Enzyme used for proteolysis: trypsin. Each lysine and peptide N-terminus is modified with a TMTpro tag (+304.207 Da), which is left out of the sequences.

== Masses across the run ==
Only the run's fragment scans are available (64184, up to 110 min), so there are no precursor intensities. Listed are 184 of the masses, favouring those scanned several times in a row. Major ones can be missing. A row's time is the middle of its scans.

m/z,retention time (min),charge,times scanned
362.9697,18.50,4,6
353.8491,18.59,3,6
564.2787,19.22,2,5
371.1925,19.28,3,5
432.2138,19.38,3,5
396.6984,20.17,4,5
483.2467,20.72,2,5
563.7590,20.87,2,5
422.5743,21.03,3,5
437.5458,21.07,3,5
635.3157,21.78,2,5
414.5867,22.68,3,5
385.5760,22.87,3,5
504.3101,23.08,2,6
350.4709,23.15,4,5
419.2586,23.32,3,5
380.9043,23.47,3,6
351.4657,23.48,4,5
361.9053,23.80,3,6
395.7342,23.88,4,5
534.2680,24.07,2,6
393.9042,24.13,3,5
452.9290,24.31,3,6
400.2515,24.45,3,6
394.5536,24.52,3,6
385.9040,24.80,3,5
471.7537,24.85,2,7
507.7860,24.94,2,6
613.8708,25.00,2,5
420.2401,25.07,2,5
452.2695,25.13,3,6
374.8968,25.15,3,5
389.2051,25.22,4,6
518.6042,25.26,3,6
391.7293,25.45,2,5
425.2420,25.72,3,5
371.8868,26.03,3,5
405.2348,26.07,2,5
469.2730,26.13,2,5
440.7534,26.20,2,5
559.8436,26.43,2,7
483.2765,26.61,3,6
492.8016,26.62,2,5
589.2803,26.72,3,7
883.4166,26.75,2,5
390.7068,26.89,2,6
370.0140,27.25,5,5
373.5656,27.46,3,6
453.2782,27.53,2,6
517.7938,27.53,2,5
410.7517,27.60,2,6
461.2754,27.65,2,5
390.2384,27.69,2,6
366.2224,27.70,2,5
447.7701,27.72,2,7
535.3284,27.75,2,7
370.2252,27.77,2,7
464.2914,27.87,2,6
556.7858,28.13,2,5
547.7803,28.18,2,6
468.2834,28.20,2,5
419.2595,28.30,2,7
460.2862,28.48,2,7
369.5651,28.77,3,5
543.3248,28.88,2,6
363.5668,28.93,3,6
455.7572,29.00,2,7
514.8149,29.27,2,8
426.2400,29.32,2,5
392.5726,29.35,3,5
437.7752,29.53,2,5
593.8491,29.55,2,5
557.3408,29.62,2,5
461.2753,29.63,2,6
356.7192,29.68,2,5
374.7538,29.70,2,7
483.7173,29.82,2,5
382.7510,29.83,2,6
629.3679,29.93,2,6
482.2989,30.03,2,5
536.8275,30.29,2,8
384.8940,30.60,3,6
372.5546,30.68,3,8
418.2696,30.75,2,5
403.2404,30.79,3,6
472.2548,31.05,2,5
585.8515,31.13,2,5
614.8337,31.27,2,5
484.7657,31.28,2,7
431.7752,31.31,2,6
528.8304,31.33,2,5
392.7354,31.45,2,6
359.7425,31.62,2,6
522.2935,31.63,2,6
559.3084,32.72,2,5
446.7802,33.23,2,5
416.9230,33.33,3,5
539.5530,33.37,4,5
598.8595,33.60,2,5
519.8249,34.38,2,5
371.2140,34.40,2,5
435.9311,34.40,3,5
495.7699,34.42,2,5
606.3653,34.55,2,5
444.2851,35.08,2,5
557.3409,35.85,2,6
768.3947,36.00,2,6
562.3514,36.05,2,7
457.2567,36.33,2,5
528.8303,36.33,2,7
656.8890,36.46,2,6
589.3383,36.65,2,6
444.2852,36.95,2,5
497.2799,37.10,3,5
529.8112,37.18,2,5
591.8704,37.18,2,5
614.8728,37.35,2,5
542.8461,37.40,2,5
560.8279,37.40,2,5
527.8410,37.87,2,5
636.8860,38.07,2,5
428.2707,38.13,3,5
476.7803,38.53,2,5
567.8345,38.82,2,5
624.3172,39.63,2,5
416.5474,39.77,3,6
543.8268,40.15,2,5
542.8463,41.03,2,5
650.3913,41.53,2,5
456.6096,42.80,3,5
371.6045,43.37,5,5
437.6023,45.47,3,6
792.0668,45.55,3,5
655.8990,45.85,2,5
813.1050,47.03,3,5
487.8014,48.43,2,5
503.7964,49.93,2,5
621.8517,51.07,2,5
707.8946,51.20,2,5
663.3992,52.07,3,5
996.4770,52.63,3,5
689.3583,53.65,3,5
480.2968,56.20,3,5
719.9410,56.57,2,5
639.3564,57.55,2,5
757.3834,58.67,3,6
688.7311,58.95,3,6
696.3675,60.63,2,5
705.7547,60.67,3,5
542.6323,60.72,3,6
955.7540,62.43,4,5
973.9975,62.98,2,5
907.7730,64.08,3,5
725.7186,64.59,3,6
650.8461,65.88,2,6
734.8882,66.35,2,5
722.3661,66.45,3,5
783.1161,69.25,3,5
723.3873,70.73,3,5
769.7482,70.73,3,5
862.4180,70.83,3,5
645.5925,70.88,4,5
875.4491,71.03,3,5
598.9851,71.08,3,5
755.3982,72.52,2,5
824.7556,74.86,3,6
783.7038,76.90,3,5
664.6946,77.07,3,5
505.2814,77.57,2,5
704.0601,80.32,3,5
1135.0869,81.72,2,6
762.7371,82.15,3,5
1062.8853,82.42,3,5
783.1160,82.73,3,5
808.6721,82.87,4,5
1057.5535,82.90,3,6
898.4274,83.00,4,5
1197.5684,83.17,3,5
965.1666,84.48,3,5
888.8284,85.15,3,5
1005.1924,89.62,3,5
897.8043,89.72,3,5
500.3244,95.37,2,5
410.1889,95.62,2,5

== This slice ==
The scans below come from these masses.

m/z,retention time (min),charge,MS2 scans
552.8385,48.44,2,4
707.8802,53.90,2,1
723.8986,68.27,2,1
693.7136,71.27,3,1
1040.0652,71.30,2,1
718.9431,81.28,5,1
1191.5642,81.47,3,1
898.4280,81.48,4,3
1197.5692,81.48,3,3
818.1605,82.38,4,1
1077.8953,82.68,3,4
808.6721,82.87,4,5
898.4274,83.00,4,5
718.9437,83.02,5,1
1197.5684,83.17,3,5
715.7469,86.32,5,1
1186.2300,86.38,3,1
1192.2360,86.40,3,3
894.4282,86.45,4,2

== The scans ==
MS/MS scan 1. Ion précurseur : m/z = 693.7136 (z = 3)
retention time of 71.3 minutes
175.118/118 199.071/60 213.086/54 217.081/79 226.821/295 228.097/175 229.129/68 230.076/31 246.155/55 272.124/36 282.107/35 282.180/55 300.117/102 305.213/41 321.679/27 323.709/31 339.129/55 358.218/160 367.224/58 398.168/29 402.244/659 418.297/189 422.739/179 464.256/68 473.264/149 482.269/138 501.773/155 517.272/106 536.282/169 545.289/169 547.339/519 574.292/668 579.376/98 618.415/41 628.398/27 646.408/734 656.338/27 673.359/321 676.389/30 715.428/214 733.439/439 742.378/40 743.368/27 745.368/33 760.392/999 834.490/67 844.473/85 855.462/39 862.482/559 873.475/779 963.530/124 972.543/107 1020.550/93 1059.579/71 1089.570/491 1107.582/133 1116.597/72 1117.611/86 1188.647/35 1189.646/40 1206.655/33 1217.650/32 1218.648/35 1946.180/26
Call: IEVSETGSVLSVGDGVAR
Certainty: confident
Also possible: none close
Ions assigned:
* 175.118 = y_1
* 199.071 = internal SE-H2O
* 217.081 = internal SE
* 229.129 = y_2-NH3
* 230.076 = internal GDG
* 246.155 = y_2
* 272.124 = internal VGD
* 305.213 = intact tag
* 402.244 = y_4
* 418.297 = b_1
* 517.272 = y_5
* 547.339 = b_2
* 574.292 = y_6
* 618.415 = a_3
* 628.398 = b_3-H2O
* 646.408 = b_3
* 656.338 = y_7-NH3
* 673.359 = y_7
* 715.428 = b_4-H2O
* 733.439 = b_4
* 742.378 = y_8-H2O
* 743.368 = y_8-NH3
* 760.392 = y_8
* 834.490 = a_5
* 844.473 = b_5-H2O
* 855.462 = y_9-H2O
* 862.482 = b_5
* 873.475 = y_9
* 963.530 = b_6
* 972.543 = y_10
* 1020.550 = b_7
* 1059.579 = y_11
* 1089.570 = b_8-H2O
* 1107.582 = b_8
* 1116.597 = y_12
* 1188.647 = b_9-H2O
* 1189.646 = b_9-H2O 13C
* 1206.655 = b_9
* 1217.650 = y_13
* 1218.648 = y_13 13C

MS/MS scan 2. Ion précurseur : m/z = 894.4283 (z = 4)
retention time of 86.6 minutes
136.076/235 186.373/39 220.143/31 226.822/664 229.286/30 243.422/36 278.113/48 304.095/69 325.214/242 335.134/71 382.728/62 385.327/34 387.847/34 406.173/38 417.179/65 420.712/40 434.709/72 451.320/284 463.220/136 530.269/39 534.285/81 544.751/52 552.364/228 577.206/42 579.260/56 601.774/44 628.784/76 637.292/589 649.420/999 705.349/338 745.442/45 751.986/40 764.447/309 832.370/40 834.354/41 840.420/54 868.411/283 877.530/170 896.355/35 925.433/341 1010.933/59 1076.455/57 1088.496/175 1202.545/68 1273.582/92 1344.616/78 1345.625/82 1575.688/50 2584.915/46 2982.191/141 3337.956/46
Call: GGDGNYGYNAATEEYGNMIDMGILDPTK
Certainty: probable
Also possible: none close
Ions assigned:
* 136.076 = Y immonium
* 278.113 = internal NY
* 304.095 = internal DMG
* 325.214 = y_3++
* 335.134 = internal GNY
* 382.728 = y_4++
* 406.173 = internal GYNA
* 417.179 = internal IDMG
* 451.320 = y_1
* 534.285 = b_3
* 552.364 = y_2
* 649.420 = y_3
* 705.349 = b_5
* 764.447 = y_4
* 840.420 = a_6
* 868.411 = b_6
* 877.530 = y_5
* 925.433 = b_7
* 1088.496 = b_8
* 1202.545 = b_9
* 1273.582 = b_10
* 1344.616 = b_11
* 1345.625 = y_22-NH3++

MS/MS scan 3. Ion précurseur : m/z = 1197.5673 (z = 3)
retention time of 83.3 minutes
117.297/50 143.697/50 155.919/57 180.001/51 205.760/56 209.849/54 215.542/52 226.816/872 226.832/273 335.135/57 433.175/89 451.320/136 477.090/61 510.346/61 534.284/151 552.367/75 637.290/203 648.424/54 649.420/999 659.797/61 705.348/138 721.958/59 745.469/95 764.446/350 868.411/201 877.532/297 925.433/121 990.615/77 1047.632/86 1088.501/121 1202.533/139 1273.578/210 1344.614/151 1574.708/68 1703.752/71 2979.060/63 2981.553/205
Relative to scan 2, this peptide measures about 16.00 Da heavier. Shared peaks include scan 2's b_9, b_10, b_11, y_1, y_2, y_3, y_4 and y_5.
Call: GGDGNYGYNAATEEYGNMIDM(ox)GILDPTK
Certainty: possible
Also possible: GGDGNYGYNAATEEYGNM(ox)IDMGILDPTK [possible]
Ions assigned (first sequence):
* 335.135 = internal GNY
* 433.175 = internal IDM(ox)G
* 451.320 = y_1
* 534.284 = b_3
* 552.367 = y_2
* 649.420 = y_3
* 705.348 = b_5
* 764.446 = y_4
* 868.411 = b_6
* 877.532 = y_5
* 925.433 = b_7
* 990.615 = y_6
* 1047.632 = y_7
* 1088.501 = b_8
* 1202.533 = b_9
* 1273.578 = b_10
* 1344.614 = b_11
* 1574.708 = b_13
* 1703.752 = b_14

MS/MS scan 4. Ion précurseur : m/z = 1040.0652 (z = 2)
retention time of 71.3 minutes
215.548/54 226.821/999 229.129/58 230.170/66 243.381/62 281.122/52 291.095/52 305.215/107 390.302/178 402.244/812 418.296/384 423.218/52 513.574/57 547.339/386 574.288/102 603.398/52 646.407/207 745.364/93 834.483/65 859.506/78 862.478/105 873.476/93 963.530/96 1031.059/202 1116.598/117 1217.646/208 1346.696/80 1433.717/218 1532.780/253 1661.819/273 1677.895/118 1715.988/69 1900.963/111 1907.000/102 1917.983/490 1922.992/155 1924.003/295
Same neutral mass as scan 1, in a different charge state and at about the same time. Shared peaks include scan 1's b_3, b_5, b_6, y_4, y_6, y_9, y_12 and y_13.
Call: IEVSETGSVLSVGDGVAR
Certainty: confident
Also possible: none close
Ions assigned:
* 229.129 = y_2-NH3
* 305.215 = intact tag
* 390.302 = a_1
* 402.244 = y_4
* 418.296 = b_1
* 547.339 = b_2
* 574.288 = y_6
* 646.407 = b_3
* 834.483 = a_5
* 862.478 = b_5
* 873.476 = y_9
* 963.530 = b_6
* 1031.059 = prec-H2O++
* 1116.598 = y_12
* 1217.646 = y_13
* 1346.696 = y_14
* 1433.717 = y_15
* 1532.780 = y_16
* 1661.819 = y_17
* 1677.895 = b_14

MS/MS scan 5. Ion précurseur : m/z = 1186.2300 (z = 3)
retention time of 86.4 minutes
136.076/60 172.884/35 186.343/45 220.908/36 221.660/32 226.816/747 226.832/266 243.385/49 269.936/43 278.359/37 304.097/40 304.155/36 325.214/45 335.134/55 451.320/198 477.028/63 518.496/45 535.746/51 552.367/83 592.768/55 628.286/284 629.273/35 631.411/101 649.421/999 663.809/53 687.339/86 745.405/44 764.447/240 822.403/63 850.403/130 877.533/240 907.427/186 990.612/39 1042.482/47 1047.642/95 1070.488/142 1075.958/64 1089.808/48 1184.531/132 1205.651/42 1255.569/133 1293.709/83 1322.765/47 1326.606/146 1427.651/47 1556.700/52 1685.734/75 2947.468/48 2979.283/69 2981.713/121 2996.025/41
Compared with scan 2, this peptide measures about 18.02 Da lighter. Shared peaks include scan 2's y_1, y_2, y_3, y_3++, y_4 and y_5. Moved by the same mass: that scan's b_5 to 687.339, b_6 to 850.403, b_7 to 907.427, b_8 to 1070.488, b_9 to 1184.531.
Call: GGD(-h2o)GNYGYNAATEEYGNMIDMGILDPTK
Certainty: probable
Also possible: none close
Ions assigned:
* 136.076 = Y immonium
* 304.097 = internal DMG
* 325.214 = y_3++
* 335.134 = internal GNY
* 451.320 = y_1
* 552.367 = y_2
* 631.411 = y_3-H2O
* 649.421 = y_3
* 687.339 = b_5
* 764.447 = y_4
* 822.403 = a_6
* 850.403 = b_6
* 877.533 = y_5
* 907.427 = b_7
* 990.612 = y_6
* 1047.642 = y_7
* 1070.488 = b_8
* 1184.531 = b_9
* 1255.569 = b_10
* 1293.709 = y_9
* 1326.606 = b_11
* 1427.651 = b_12
* 1556.700 = b_13
* 1685.734 = b_14

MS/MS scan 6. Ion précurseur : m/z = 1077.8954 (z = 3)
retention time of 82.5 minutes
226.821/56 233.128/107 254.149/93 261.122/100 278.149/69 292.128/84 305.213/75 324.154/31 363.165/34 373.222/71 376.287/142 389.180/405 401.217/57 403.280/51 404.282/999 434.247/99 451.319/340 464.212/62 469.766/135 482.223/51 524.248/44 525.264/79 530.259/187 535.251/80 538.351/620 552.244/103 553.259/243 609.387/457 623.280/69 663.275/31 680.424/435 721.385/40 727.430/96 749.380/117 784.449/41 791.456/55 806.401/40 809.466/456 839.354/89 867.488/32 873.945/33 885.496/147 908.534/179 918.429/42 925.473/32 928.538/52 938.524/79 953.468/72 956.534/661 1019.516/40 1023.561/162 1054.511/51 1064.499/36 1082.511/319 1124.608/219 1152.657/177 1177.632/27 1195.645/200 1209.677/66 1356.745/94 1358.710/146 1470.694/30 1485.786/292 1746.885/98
Call: VPPEGTAPVGFEPYQYATDVEAASK
Certainty: confident
Also possible: none close
Ions assigned:
* 233.128 = internal PY-CO
* 254.149 = internal PVG
* 261.122 = internal PY
* 292.128 = internal YQ
* 305.213 = intact tag
* 324.154 = internal PPE
* 363.165 = internal QYA
* 376.287 = a_1
* 389.180 = internal PYQ
* 401.217 = internal PVGF
* 404.282 = b_1
* 451.319 = y_1
* 464.212 = internal QYAT
* 482.223 = internal PPEGT
* 530.259 = internal PVGFE
* 538.351 = y_2
* 552.244 = internal PYQY
* 553.259 = internal PPEGTA
* 609.387 = y_3
* 623.280 = internal PYQYA
* 680.424 = y_4
* 727.430 = b_4
* 784.449 = b_5
* 791.456 = y_5-H2O
* 809.466 = y_5
* 867.488 = b_6-H2O
* 873.945 = y_13++
* 885.496 = b_6
* 908.534 = y_6
* 928.538 = a_7
* 938.524 = b_7-H2O
* 956.534 = b_7
* 1023.561 = y_7
* 1124.608 = y_8
* 1152.657 = b_9
* 1177.632 = y_9-H2O
* 1195.645 = y_9
* 1209.677 = b_10
* 1356.745 = b_11
* 1358.710 = y_10
* 1485.786 = b_12
* 1746.885 = y_13

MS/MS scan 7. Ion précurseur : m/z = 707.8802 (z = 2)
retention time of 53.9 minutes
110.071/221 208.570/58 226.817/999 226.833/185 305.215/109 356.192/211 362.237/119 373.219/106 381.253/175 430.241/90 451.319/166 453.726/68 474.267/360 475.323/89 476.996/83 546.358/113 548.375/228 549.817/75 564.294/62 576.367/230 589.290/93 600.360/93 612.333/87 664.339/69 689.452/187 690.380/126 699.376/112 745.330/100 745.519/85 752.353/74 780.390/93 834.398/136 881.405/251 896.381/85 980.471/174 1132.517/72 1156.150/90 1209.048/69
Call: unassigned

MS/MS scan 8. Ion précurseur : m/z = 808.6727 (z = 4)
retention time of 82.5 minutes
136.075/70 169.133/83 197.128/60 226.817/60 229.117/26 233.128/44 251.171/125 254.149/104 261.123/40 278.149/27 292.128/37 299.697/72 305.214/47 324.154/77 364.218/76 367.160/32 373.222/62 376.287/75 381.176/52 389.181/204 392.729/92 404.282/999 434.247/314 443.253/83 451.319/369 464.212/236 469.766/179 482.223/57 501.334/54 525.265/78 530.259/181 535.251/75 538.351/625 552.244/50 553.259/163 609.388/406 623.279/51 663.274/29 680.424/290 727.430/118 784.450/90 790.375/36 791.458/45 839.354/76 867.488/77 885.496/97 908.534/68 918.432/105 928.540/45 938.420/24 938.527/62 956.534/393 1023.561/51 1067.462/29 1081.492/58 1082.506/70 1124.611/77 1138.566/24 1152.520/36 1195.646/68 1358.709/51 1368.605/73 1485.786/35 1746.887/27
Same neutral mass as scan 6, in a different charge state and at about the same time. Recurring here: scan 6's y_3, y_4, y_6, y_7, y_8, y_9, y_10 and y_13.
Call: VPPEGTAPVGFEPYQYATDVEAASK
Certainty: confident
Also possible: none close
Ions assigned:
* 136.075 = Y immonium
* 169.133 = internal PV-CO
* 197.128 = internal PV
* 229.117 = internal VE
* 233.128 = internal PY-CO
* 254.149 = internal PVG
* 261.123 = internal PY
* 292.128 = internal YQ
* 305.214 = intact tag
* 324.154 = internal PPE
* 376.287 = a_1
* 381.176 = internal PPEG
* 389.181 = internal PYQ
* 404.282 = b_1
* 451.319 = y_1
* 464.212 = internal QYAT
* 482.223 = internal PPEGT
* 501.334 = b_2
* 530.259 = internal PVGFE
* 538.351 = y_2
* 552.244 = internal PYQY
* 553.259 = internal PPEGTA
* 609.388 = y_3
* 623.279 = internal PYQYA
* 680.424 = y_4
* 727.430 = b_4
* 784.450 = b_5
* 791.458 = y_5-H2O
* 867.488 = b_6-H2O
* 885.496 = b_6
* 908.534 = y_6
* 928.540 = a_7
* 938.527 = b_7-H2O
* 956.534 = b_7
* 1023.561 = y_7
* 1124.611 = y_8
* 1138.566 = y_18++
* 1195.646 = y_9
* 1358.709 = y_10
* 1485.786 = b_12
* 1746.887 = y_13

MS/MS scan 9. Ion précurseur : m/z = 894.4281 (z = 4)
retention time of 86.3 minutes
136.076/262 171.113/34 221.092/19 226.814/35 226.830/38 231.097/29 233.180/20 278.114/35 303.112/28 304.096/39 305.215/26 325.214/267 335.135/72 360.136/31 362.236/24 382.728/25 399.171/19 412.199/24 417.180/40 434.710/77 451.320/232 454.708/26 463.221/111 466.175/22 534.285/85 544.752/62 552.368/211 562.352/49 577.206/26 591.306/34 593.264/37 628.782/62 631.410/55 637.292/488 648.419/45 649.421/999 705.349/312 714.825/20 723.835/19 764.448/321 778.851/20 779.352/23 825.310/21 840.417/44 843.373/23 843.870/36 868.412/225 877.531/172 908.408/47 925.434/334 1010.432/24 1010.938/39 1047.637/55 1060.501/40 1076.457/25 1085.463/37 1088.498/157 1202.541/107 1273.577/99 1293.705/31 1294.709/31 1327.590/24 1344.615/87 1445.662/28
Same precursor as scan 2 and at about the same time. Shared peaks include that scan's b_11, y_1, y_2, y_3, y_3++, y_4, y_4++ and y_5.
Call: GGDGNYGYNAATEEYGNMIDMGILDPTK
Certainty: confident
Also possible: none close
Ions assigned:
* 136.076 = Y immonium
* 171.113 = internal GI
* 221.092 = internal YG
* 231.097 = internal TE
* 278.114 = internal NY
* 303.112 = internal GNM
* 304.096 = internal DMG
* 305.215 = intact tag
* 325.214 = y_3++
* 335.135 = internal GNY
* 362.236 = b_1
* 382.728 = y_4++
* 417.180 = internal IDMG
* 451.320 = y_1
* 466.175 = internal YGNM
* 534.285 = b_3
* 552.368 = y_2
* 591.306 = b_4
* 631.410 = y_3-H2O
* 649.421 = y_3
* 705.349 = b_5
* 764.448 = y_4
* 840.417 = a_6
* 868.412 = b_6
* 877.531 = y_5
* 908.408 = b_7-NH3
* 925.434 = b_7
* 1047.637 = y_7
* 1060.501 = a_8
* 1088.498 = b_8
* 1202.541 = b_9
* 1273.577 = b_10
* 1293.705 = y_9
* 1294.709 = y_9 13C
* 1327.590 = b_11-NH3
* 1344.615 = b_11
* 1445.662 = b_12

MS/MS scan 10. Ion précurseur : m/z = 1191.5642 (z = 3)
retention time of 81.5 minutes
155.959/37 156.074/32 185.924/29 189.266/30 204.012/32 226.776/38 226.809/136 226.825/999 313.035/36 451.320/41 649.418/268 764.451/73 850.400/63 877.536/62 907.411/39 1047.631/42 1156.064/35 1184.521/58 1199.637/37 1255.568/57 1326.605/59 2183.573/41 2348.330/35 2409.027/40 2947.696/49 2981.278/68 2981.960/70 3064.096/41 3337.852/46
Call: GGD(-h2o)GNYGYNAATEEYGNMIDM(ox)GILDPTK
Certainty: unlikely
Also possible: GGD(-h2o)GNYGYNAATEEYGNM(ox)IDMGILDPTK [unlikely]
Ions assigned (first sequence):
* 451.320 = y_1
* 649.418 = y_3
* 764.451 = y_4
* 850.400 = b_6
* 877.536 = y_5
* 907.411 = b_7
* 1047.631 = y_7
* 1184.521 = b_9
* 1255.568 = b_10
* 1326.605 = b_11

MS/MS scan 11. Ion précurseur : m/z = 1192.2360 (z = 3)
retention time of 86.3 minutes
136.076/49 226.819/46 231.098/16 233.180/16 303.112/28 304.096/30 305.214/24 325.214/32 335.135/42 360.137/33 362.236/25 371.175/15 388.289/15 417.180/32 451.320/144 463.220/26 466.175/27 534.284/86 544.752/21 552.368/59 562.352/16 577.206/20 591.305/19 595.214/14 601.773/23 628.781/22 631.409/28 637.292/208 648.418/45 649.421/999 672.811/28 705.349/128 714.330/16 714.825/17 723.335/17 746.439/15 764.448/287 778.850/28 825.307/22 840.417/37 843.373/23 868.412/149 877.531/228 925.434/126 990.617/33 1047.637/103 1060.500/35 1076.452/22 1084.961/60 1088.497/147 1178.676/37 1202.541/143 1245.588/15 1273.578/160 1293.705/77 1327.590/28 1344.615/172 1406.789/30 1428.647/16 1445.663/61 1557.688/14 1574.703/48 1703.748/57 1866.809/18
The same neutral mass as scan 2, at another charge and at about the same time. Shared peaks include scan 2's b_10, b_11, y_1, y_2, y_3, y_3++, y_4 and y_5.
Call: GGDGNYGYNAATEEYGNMIDMGILDPTK
Certainty: confident
Also possible: none close
Ions assigned:
* 136.076 = Y immonium
* 231.098 = internal TE
* 303.112 = internal GNM
* 304.096 = internal DMG
* 305.214 = intact tag
* 325.214 = y_3++
* 335.135 = internal GNY
* 362.236 = b_1
* 417.180 = internal IDMG
* 451.320 = y_1
* 466.175 = internal YGNM
* 534.284 = b_3
* 552.368 = y_2
* 591.305 = b_4
* 631.409 = y_3-H2O
* 649.421 = y_3
* 705.349 = b_5
* 746.439 = y_4-H2O
* 764.448 = y_4
* 840.417 = a_6
* 868.412 = b_6
* 877.531 = y_5
* 925.434 = b_7
* 990.617 = y_6
* 1047.637 = y_7
* 1060.500 = a_8
* 1088.497 = b_8
* 1178.676 = y_8
* 1202.541 = b_9
* 1245.588 = a_10
* 1273.578 = b_10
* 1293.705 = y_9
* 1327.590 = b_11-NH3
* 1344.615 = b_11
* 1406.789 = y_10
* 1428.647 = b_12-NH3
* 1445.663 = b_12
* 1557.688 = b_13-NH3
* 1574.703 = b_13
* 1703.748 = b_14
* 1866.809 = b_15

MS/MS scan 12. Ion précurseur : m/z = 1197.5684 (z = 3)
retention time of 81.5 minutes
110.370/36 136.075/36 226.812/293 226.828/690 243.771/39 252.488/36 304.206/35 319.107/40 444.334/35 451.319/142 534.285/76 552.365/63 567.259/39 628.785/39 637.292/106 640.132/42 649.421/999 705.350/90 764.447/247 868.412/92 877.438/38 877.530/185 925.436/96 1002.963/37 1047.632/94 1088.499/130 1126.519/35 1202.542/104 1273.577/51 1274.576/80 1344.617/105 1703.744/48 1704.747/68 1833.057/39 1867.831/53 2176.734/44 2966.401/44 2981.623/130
Relative to scan 11, this peptide measures about 16.00 Da heavier. Recurring here: scan 11's b_11, b_14, y_1, y_2, y_3, y_4, y_5 and y_7.
Call: GGDGNYGYNAATEEYGNMIDM(ox)GILDPTK
Certainty: possible
Also possible: GGDGNYGYNAATEEYGNM(ox)IDMGILDPTK [possible]
Ions assigned (first sequence):
* 136.075 = Y immonium
* 451.319 = y_1
* 534.285 = b_3
* 552.365 = y_2
* 649.421 = y_3
* 705.350 = b_5
* 764.447 = y_4
* 868.412 = b_6
* 877.530 = y_5
* 925.436 = b_7
* 1047.632 = y_7
* 1088.499 = b_8
* 1202.542 = b_9
* 1273.577 = b_10
* 1274.576 = b_10 13C
* 1344.617 = b_11
* 1703.744 = b_14
* 1704.747 = b_14 13C

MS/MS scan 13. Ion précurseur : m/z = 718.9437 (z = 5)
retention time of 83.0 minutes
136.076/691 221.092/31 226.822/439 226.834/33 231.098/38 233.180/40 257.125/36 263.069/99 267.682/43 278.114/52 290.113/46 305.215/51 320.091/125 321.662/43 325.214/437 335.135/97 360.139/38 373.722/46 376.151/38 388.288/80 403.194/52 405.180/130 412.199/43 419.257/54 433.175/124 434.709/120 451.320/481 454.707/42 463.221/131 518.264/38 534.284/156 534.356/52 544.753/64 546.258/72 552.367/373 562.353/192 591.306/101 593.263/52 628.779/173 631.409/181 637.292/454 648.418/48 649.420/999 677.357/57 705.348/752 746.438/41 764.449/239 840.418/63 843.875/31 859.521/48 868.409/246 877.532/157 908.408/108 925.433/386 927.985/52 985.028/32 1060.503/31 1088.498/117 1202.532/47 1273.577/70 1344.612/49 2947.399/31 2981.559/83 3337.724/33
Relative to scan 11, the neutral mass is about 16.00 Da heavier. Shared peaks include that scan's b_10, b_11, y_1, y_2, y_3, y_3++, y_4 and y_5.
Call: GGDGNYGYNAATEEYGNMIDM(ox)GILDPTK
Certainty: likely
Also possible: GGDGNYGYNAATEEYGNM(ox)IDMGILDPTK [unlikely]
Ions assigned (first sequence):
* 136.076 = Y immonium
* 221.092 = internal YG
* 231.098 = internal TE
* 257.125 = internal NAA
* 263.069 = internal DM(ox)
* 267.682 = y_2-H2O++
* 278.114 = internal NY
* 305.215 = intact tag
* 320.091 = internal DM(ox)G
* 325.214 = y_3++
* 335.135 = internal GNY
* 360.139 = internal TEE
* 373.722 = y_4-H2O++
* 376.151 = internal IDM(ox)
* 419.257 = b_2
* 433.175 = internal IDM(ox)G
* 451.320 = y_1
* 534.284 = b_3
* 534.356 = y_2-H2O
* 552.367 = y_2
* 591.306 = b_4
* 631.409 = y_3-H2O
* 649.420 = y_3
* 677.357 = a_5
* 705.348 = b_5
* 746.438 = y_4-H2O
* 764.449 = y_4
* 840.418 = a_6
* 859.521 = y_5-H2O
* 868.409 = b_6
* 877.532 = y_5
* 908.408 = b_7-NH3
* 925.433 = b_7
* 1060.503 = a_8
* 1088.498 = b_8
* 1202.532 = b_9
* 1273.577 = b_10
* 1344.612 = b_11

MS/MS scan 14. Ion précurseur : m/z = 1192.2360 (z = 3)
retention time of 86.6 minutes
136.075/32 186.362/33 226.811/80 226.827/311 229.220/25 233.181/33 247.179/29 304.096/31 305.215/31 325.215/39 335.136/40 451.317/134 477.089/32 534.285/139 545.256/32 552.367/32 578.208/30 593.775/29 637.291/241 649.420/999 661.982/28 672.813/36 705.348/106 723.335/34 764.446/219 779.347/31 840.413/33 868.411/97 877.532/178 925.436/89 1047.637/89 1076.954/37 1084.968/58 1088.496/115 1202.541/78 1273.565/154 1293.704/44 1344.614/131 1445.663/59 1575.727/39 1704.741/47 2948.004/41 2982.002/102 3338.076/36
The same precursor as scan 11 and at about the same time. The peaks in common include scan 11's y_1, y_2, y_3, y_3++, y_4, y_5, y_7 and y_9.
Call: GGDGNYGYNAATEEYGNMIDMGILDPTK
Certainty: confident
Also possible: none close
Ions assigned:
* 136.075 = Y immonium
* 304.096 = internal DMG
* 305.215 = intact tag
* 325.215 = y_3++
* 335.136 = internal GNY
* 451.317 = y_1
* 534.285 = b_3
* 552.367 = y_2
* 649.420 = y_3
* 705.348 = b_5
* 764.446 = y_4
* 840.413 = a_6
* 868.411 = b_6
* 877.532 = y_5
* 925.436 = b_7
* 1047.637 = y_7
* 1088.496 = b_8
* 1202.541 = b_9
* 1293.704 = y_9
* 1344.614 = b_11
* 1445.663 = b_12

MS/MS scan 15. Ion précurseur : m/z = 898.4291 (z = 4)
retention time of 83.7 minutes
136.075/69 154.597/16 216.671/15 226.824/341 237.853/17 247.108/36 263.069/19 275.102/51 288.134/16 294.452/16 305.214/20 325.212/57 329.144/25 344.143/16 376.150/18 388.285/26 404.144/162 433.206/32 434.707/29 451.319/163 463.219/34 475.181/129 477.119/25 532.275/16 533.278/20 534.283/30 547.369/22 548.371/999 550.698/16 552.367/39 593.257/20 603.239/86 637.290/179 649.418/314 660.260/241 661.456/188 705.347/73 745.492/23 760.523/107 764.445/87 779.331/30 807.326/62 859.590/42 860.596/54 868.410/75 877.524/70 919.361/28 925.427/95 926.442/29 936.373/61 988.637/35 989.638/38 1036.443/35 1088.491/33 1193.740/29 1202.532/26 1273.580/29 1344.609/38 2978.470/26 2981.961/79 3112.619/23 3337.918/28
Call: GGDGNYGYNAATEEYGNMIDM(ox)GILDPTK
Certainty: possible
Also possible: GGDGNYGYNAATEEYGNM(ox)IDMGILDPTK [possible]
Ions assigned (first sequence):
* 136.075 = Y immonium
* 305.214 = intact tag
* 325.212 = y_3++
* 376.150 = internal IDM(ox)
* 451.319 = y_1
* 534.283 = b_3
* 552.367 = y_2
* 649.418 = y_3
* 705.347 = b_5
* 764.445 = y_4
* 868.410 = b_6
* 877.524 = y_5
* 925.427 = b_7
* 1088.491 = b_8
* 1202.532 = b_9
* 1273.580 = b_10
* 1344.609 = b_11

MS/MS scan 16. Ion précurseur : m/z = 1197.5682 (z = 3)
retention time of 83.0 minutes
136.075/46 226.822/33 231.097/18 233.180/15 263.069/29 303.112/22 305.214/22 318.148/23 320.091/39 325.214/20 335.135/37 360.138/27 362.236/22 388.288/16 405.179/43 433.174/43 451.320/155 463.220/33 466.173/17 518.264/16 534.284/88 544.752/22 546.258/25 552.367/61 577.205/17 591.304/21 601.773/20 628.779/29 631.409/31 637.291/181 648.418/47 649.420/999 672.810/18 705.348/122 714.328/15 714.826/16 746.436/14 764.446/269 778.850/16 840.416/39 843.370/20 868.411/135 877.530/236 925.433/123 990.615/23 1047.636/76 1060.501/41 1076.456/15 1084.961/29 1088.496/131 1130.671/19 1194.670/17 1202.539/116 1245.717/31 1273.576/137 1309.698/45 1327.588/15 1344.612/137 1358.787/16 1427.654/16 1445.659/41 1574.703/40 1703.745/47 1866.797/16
Against scan 11, the neutral mass is about 16.00 Da heavier. Shared peaks include that scan's y_1, y_2, y_3, y_3++, y_4, y_5, y_6 and y_7. Moved by the same mass: scan 11's y_8 to 1194.670, y_9 to 1309.698.
Call: GGDGNYGYNAATEEYGNMIDM(ox)GILDPTK
Certainty: confident
Also possible: none close
Ions assigned:
* 136.075 = Y immonium
* 231.097 = internal TE
* 263.069 = internal DM(ox)
* 303.112 = internal GNM
* 305.214 = intact tag
* 318.148 = internal M(ox)GI
* 320.091 = internal DM(ox)G
* 325.214 = y_3++
* 335.135 = internal GNY
* 360.138 = internal TEE
* 362.236 = b_1
* 433.174 = internal IDM(ox)G
* 451.320 = y_1
* 466.173 = internal YGNM
* 534.284 = b_3
* 552.367 = y_2
* 591.304 = b_4
* 631.409 = y_3-H2O
* 649.420 = y_3
* 705.348 = b_5
* 746.436 = y_4-H2O
* 764.446 = y_4
* 840.416 = a_6
* 868.411 = b_6
* 877.530 = y_5
* 925.433 = b_7
* 990.615 = y_6
* 1047.636 = y_7
* 1060.501 = a_8
* 1088.496 = b_8
* 1130.671 = y_8-CH4SO
* 1194.670 = y_8
* 1202.539 = b_9
* 1273.576 = b_10
* 1309.698 = y_9
* 1327.588 = b_11-NH3
* 1344.612 = b_11
* 1358.787 = y_10-CH4SO
* 1427.654 = b_12-H2O
* 1445.659 = b_12
* 1574.703 = b_13
* 1703.745 = b_14
* 1866.797 = b_15

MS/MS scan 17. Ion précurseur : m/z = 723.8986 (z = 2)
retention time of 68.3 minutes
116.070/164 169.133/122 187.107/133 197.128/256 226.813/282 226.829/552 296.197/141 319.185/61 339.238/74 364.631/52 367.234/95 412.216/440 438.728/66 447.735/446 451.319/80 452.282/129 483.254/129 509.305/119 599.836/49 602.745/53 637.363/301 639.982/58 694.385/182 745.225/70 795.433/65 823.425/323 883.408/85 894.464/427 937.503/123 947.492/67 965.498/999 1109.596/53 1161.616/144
Call: FGQGEAAPVVAP
Certainty: confident
Also possible: none close
Ions assigned:
* 116.070 = y_1
* 169.133 = internal PV-CO
* 187.107 = y_2
* 197.128 = internal PV
* 296.197 = internal PVV
* 367.234 = y_4-H2O
* 452.282 = b_1
* 509.305 = b_2
* 637.363 = b_3
* 694.385 = b_4
* 795.433 = a_5
* 823.425 = b_5
* 894.464 = b_6
* 937.503 = a_7
* 947.492 = b_7-H2O
* 965.498 = b_7
* 1161.616 = b_9

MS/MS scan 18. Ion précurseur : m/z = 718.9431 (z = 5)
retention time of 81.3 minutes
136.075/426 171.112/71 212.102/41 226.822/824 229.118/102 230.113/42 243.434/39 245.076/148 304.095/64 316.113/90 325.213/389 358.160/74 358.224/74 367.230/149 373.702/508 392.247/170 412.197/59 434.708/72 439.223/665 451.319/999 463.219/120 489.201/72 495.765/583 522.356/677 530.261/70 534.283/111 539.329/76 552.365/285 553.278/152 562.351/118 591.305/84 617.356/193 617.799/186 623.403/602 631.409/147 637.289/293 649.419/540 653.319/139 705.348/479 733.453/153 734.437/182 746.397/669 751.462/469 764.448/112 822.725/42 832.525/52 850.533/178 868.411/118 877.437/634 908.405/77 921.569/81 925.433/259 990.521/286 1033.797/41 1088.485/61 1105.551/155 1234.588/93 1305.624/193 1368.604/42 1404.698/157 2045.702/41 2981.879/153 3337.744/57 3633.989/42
The same neutral mass as scan 16, in a different charge state, but 2 min earlier. Shared peaks include scan 16's b_6, b_7, b_8, y_1, y_2, y_3, y_3++ and y_4.
Call: GGDGNYGYNAATEEYGNMIDM(ox)GILDPTK
Certainty: possible
Also possible: GGDGNYGYNAATEEYGNM(ox)IDMGILDPTK [unlikely]
Ions assigned (first sequence):
* 136.075 = Y immonium
* 325.213 = y_3++
* 451.319 = y_1
* 534.283 = b_3
* 552.365 = y_2
* 591.305 = b_4
* 631.409 = y_3-H2O
* 649.419 = y_3
* 705.348 = b_5
* 764.448 = y_4
* 868.411 = b_6
* 908.405 = b_7-NH3
* 925.433 = b_7
* 1088.485 = b_8
Likely also present: SPQEMIDEAVQTAK (3+), giving y_2 522.356, b_3 617.356, y_3 623.403, b_4 746.397, y_4 751.462, y_5 850.533, b_5 877.437, y_6 921.569, b_6 990.521, b_7 1105.551, b_8 1234.588, b_9 1305.624, b_10 1404.698

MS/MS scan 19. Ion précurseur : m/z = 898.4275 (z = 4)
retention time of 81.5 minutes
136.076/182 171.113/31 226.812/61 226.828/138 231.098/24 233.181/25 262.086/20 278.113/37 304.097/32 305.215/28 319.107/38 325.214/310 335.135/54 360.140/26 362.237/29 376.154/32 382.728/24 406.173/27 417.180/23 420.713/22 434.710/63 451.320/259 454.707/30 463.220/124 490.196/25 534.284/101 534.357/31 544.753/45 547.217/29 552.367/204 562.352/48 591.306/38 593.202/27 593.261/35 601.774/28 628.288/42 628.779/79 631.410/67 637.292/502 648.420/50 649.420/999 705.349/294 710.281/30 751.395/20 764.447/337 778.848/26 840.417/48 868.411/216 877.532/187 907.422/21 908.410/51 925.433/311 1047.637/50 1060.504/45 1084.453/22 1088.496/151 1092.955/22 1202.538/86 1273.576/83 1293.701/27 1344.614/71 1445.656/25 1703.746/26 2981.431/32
The same neutral mass as scan 16, in a different charge state. A modification may sit on another residue here, which would move the fragments between the two sites. The peaks in common include scan 16's b_14, y_1, y_2, y_3, y_3++, y_4, y_5 and y_7.
Call: GGDGNYGYNAATEEYGNM(ox)IDMGILDPTK
Certainty: confident
Also possible: none close
Ions assigned:
* 136.076 = Y immonium
* 171.113 = internal GI
* 231.098 = internal TE
* 262.086 = internal NM(ox)
* 278.113 = internal NY
* 304.097 = internal DMG
* 305.215 = intact tag
* 319.107 = internal GNM(ox)
* 325.214 = y_3++
* 335.135 = internal GNY
* 360.140 = internal TEE
* 362.237 = b_1
* 376.154 = internal M(ox)ID
* 382.728 = y_4++
* 406.173 = internal GYNA
* 417.180 = internal IDMG
* 451.320 = y_1
* 490.196 = internal NM(ox)ID
* 534.284 = b_3
* 534.357 = y_2-H2O
* 552.367 = y_2
* 591.306 = b_4
* 631.410 = y_3-H2O
* 649.420 = y_3
* 705.349 = b_5
* 764.447 = y_4
* 840.417 = a_6
* 868.411 = b_6
* 877.532 = y_5
* 907.422 = b_7-H2O
* 908.410 = b_7-NH3
* 925.433 = b_7
* 1047.637 = y_7
* 1060.504 = a_8
* 1088.496 = b_8
* 1202.538 = b_9
* 1273.576 = b_10
* 1293.701 = y_9
* 1344.614 = b_11
* 1445.656 = b_12
* 1703.746 = b_14

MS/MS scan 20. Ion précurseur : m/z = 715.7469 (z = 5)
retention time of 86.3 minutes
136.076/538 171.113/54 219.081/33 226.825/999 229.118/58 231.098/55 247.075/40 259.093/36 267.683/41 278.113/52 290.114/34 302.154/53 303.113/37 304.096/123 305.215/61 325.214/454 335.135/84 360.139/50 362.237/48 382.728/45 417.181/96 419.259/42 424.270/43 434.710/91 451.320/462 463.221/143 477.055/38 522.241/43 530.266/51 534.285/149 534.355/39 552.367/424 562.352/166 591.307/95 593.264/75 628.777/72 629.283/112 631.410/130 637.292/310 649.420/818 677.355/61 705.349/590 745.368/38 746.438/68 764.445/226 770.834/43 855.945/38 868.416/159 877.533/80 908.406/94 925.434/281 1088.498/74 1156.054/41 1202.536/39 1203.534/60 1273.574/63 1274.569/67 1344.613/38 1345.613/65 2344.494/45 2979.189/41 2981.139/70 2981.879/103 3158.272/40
The same neutral mass as scan 11, in a different charge state and at about the same time. Recurring here: scan 11's b_10, b_11, y_1, y_2, y_3, y_3++, y_4 and y_5.
Call: GGDGNYGYNAATEEYGNMIDMGILDPTK
Certainty: confident
Also possible: none close
Ions assigned:
* 136.076 = Y immonium
* 171.113 = internal GI
* 219.081 = internal DM-CO
* 229.118 = internal ID
* 231.098 = internal TE
* 247.075 = internal DM
* 259.093 = internal EE
* 267.683 = y_2-H2O++
* 278.113 = internal NY
* 302.154 = internal MGI
* 303.113 = internal GNM
* 304.096 = internal DMG
* 305.215 = intact tag
* 325.214 = y_3++
* 335.135 = internal GNY
* 360.139 = internal TEE
* 362.237 = b_1
* 382.728 = y_4++
* 417.181 = internal IDMG
* 419.259 = b_2
* 451.320 = y_1
* 534.285 = b_3
* 534.355 = y_2-H2O
* 552.367 = y_2
* 591.307 = b_4
* 631.410 = y_3-H2O
* 649.420 = y_3
* 677.355 = a_5
* 705.349 = b_5
* 746.438 = y_4-H2O
* 764.445 = y_4
* 868.416 = b_6
* 877.533 = y_5
* 908.406 = b_7-NH3
* 925.434 = b_7
* 1088.498 = b_8
* 1202.536 = b_9
* 1273.574 = b_10
* 1274.569 = b_10 13C
* 1344.613 = b_11

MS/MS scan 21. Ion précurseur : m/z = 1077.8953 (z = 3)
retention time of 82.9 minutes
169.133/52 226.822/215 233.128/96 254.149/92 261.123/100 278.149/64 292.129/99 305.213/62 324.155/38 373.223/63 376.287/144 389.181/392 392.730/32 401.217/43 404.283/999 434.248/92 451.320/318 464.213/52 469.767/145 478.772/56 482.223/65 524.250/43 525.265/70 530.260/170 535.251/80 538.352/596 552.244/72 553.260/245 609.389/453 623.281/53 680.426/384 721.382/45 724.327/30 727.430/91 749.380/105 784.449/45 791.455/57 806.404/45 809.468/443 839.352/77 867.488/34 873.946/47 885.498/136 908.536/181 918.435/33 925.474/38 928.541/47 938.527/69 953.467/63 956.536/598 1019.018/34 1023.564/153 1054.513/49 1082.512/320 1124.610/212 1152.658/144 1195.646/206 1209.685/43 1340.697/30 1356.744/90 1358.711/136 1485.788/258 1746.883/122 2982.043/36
Same precursor as scan 6 and at about the same time. Shared peaks include that scan's y_5, y_6, y_7, y_8, y_9, y_10, y_13 and y_13++.
Call: VPPEGTAPVGFEPYQYATDVEAASK
Certainty: confident
Also possible: none close
Ions assigned:
* 233.128 = internal PY-CO
* 254.149 = internal PVG
* 261.123 = internal PY
* 292.129 = internal YQ
* 305.213 = intact tag
* 324.155 = internal PPE
* 376.287 = a_1
* 389.181 = internal PYQ
* 401.217 = internal PVGF
* 404.283 = b_1
* 451.320 = y_1
* 464.213 = internal QYAT
* 482.223 = internal PPEGT
* 530.260 = internal PVGFE
* 538.352 = y_2
* 552.244 = internal PYQY
* 553.260 = internal PPEGTA
* 609.389 = y_3
* 623.281 = internal PYQYA
* 680.426 = y_4
* 724.327 = internal PYQYAT
* 727.430 = b_4
* 784.449 = b_5
* 791.455 = y_5-H2O
* 809.468 = y_5
* 867.488 = b_6-H2O
* 873.946 = y_13++
* 885.498 = b_6
* 908.536 = y_6
* 928.541 = a_7
* 938.527 = b_7-H2O
* 956.536 = b_7
* 1023.564 = y_7
* 1124.610 = y_8
* 1152.658 = b_9
* 1195.646 = y_9
* 1209.685 = b_10
* 1340.697 = y_10-H2O
* 1356.744 = b_11
* 1358.711 = y_10
* 1485.788 = b_12
* 1746.883 = y_13

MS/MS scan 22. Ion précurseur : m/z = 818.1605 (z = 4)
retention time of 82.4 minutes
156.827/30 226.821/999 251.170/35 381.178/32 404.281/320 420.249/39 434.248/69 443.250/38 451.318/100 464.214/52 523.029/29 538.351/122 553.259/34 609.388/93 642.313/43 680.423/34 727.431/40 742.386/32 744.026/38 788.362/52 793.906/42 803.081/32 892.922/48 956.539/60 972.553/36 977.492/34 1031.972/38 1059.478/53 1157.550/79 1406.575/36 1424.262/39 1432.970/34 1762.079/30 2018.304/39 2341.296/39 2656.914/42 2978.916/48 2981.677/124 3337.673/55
Call: VPPEGTAPVGFEPYQYATDVEAASK and a calcium ion in place of two protons (+37.947 Da), position not fixed by the fragments
Certainty: possible
Also possible: none close
Ions assigned:
* 381.178 = internal PPEG
* 404.281 = b_1
* 451.318 = y_1
* 464.214 = internal QYAT
* 538.351 = y_2
* 553.259 = internal PPEGTA
* 609.388 = y_3
* 680.423 = y_4
* 727.431 = b_4
* 892.922 = y_13++
* 956.539 = b_7
* 1059.478 = y_16++
* 1157.550 = y_18++

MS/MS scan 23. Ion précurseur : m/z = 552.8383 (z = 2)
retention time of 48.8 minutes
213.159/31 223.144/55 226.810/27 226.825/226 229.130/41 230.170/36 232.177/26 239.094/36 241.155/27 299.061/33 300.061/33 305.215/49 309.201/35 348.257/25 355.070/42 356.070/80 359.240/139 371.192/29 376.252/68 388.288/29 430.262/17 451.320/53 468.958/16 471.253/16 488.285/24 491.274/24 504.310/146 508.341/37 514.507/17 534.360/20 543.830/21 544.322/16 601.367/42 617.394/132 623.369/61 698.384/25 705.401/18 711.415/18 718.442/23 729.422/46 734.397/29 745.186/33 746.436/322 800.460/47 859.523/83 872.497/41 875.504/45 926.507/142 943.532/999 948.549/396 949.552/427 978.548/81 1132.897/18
Call: AQLEIAR
Certainty: confident
Also possible: none close
Ions assigned:
* 229.130 = y_2-NH3
* 305.215 = intact tag
* 348.257 = a_1
* 359.240 = y_3
* 371.192 = internal QLE
* 376.252 = b_1
* 471.253 = y_4-NH3
* 488.285 = y_4
* 504.310 = b_2
* 543.830 = prec-H2O++
* 544.322 = prec-NH3++
* 601.367 = y_5
* 617.394 = b_3
* 711.415 = y_6-H2O
* 718.442 = a_4
* 729.422 = y_6
* 746.436 = b_4
* 859.523 = b_5

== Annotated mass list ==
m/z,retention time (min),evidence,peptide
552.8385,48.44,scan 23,AQLEIAR
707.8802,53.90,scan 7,no label
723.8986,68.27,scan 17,FGQGEAAPVVAP
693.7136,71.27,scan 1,IEVSETGSVLSVGDGVAR
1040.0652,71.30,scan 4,IEVSETGSVLSVGDGVAR
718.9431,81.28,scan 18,GGDGNYGYNAATEEYGNMIDM(ox)GILDPTK (site uncertain)
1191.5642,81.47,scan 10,GGD(-h2o)GNYGYNAATEEYGNMIDM(ox)GILDPTK (only a guess)
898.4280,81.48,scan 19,GGDGNYGYNAATEEYGNM(ox)IDMGILDPTK
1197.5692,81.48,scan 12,GGDGNYGYNAATEEYGNMIDM(ox)GILDPTK (site uncertain)
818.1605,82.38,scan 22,"VPPEGTAPVGFEPYQYATDVEAASK, carrying a calcium ion in place of two protons (+37.947 Da) at an undetermined site (only a guess)"
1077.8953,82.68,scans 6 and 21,VPPEGTAPVGFEPYQYATDVEAASK
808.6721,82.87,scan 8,VPPEGTAPVGFEPYQYATDVEAASK
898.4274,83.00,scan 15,GGDGNYGYNAATEEYGNMIDM(ox)GILDPTK (site uncertain)
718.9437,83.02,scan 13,GGDGNYGYNAATEEYGNMIDM(ox)GILDPTK (site uncertain)
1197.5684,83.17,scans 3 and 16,GGDGNYGYNAATEEYGNMIDM(ox)GILDPTK
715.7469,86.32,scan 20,GGDGNYGYNAATEEYGNMIDMGILDPTK
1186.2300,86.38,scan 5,GGD(-h2o)GNYGYNAATEEYGNMIDMGILDPTK
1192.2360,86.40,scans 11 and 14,GGDGNYGYNAATEEYGNMIDMGILDPTK
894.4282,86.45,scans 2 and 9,GGDGNYGYNAATEEYGNMIDMGILDPTK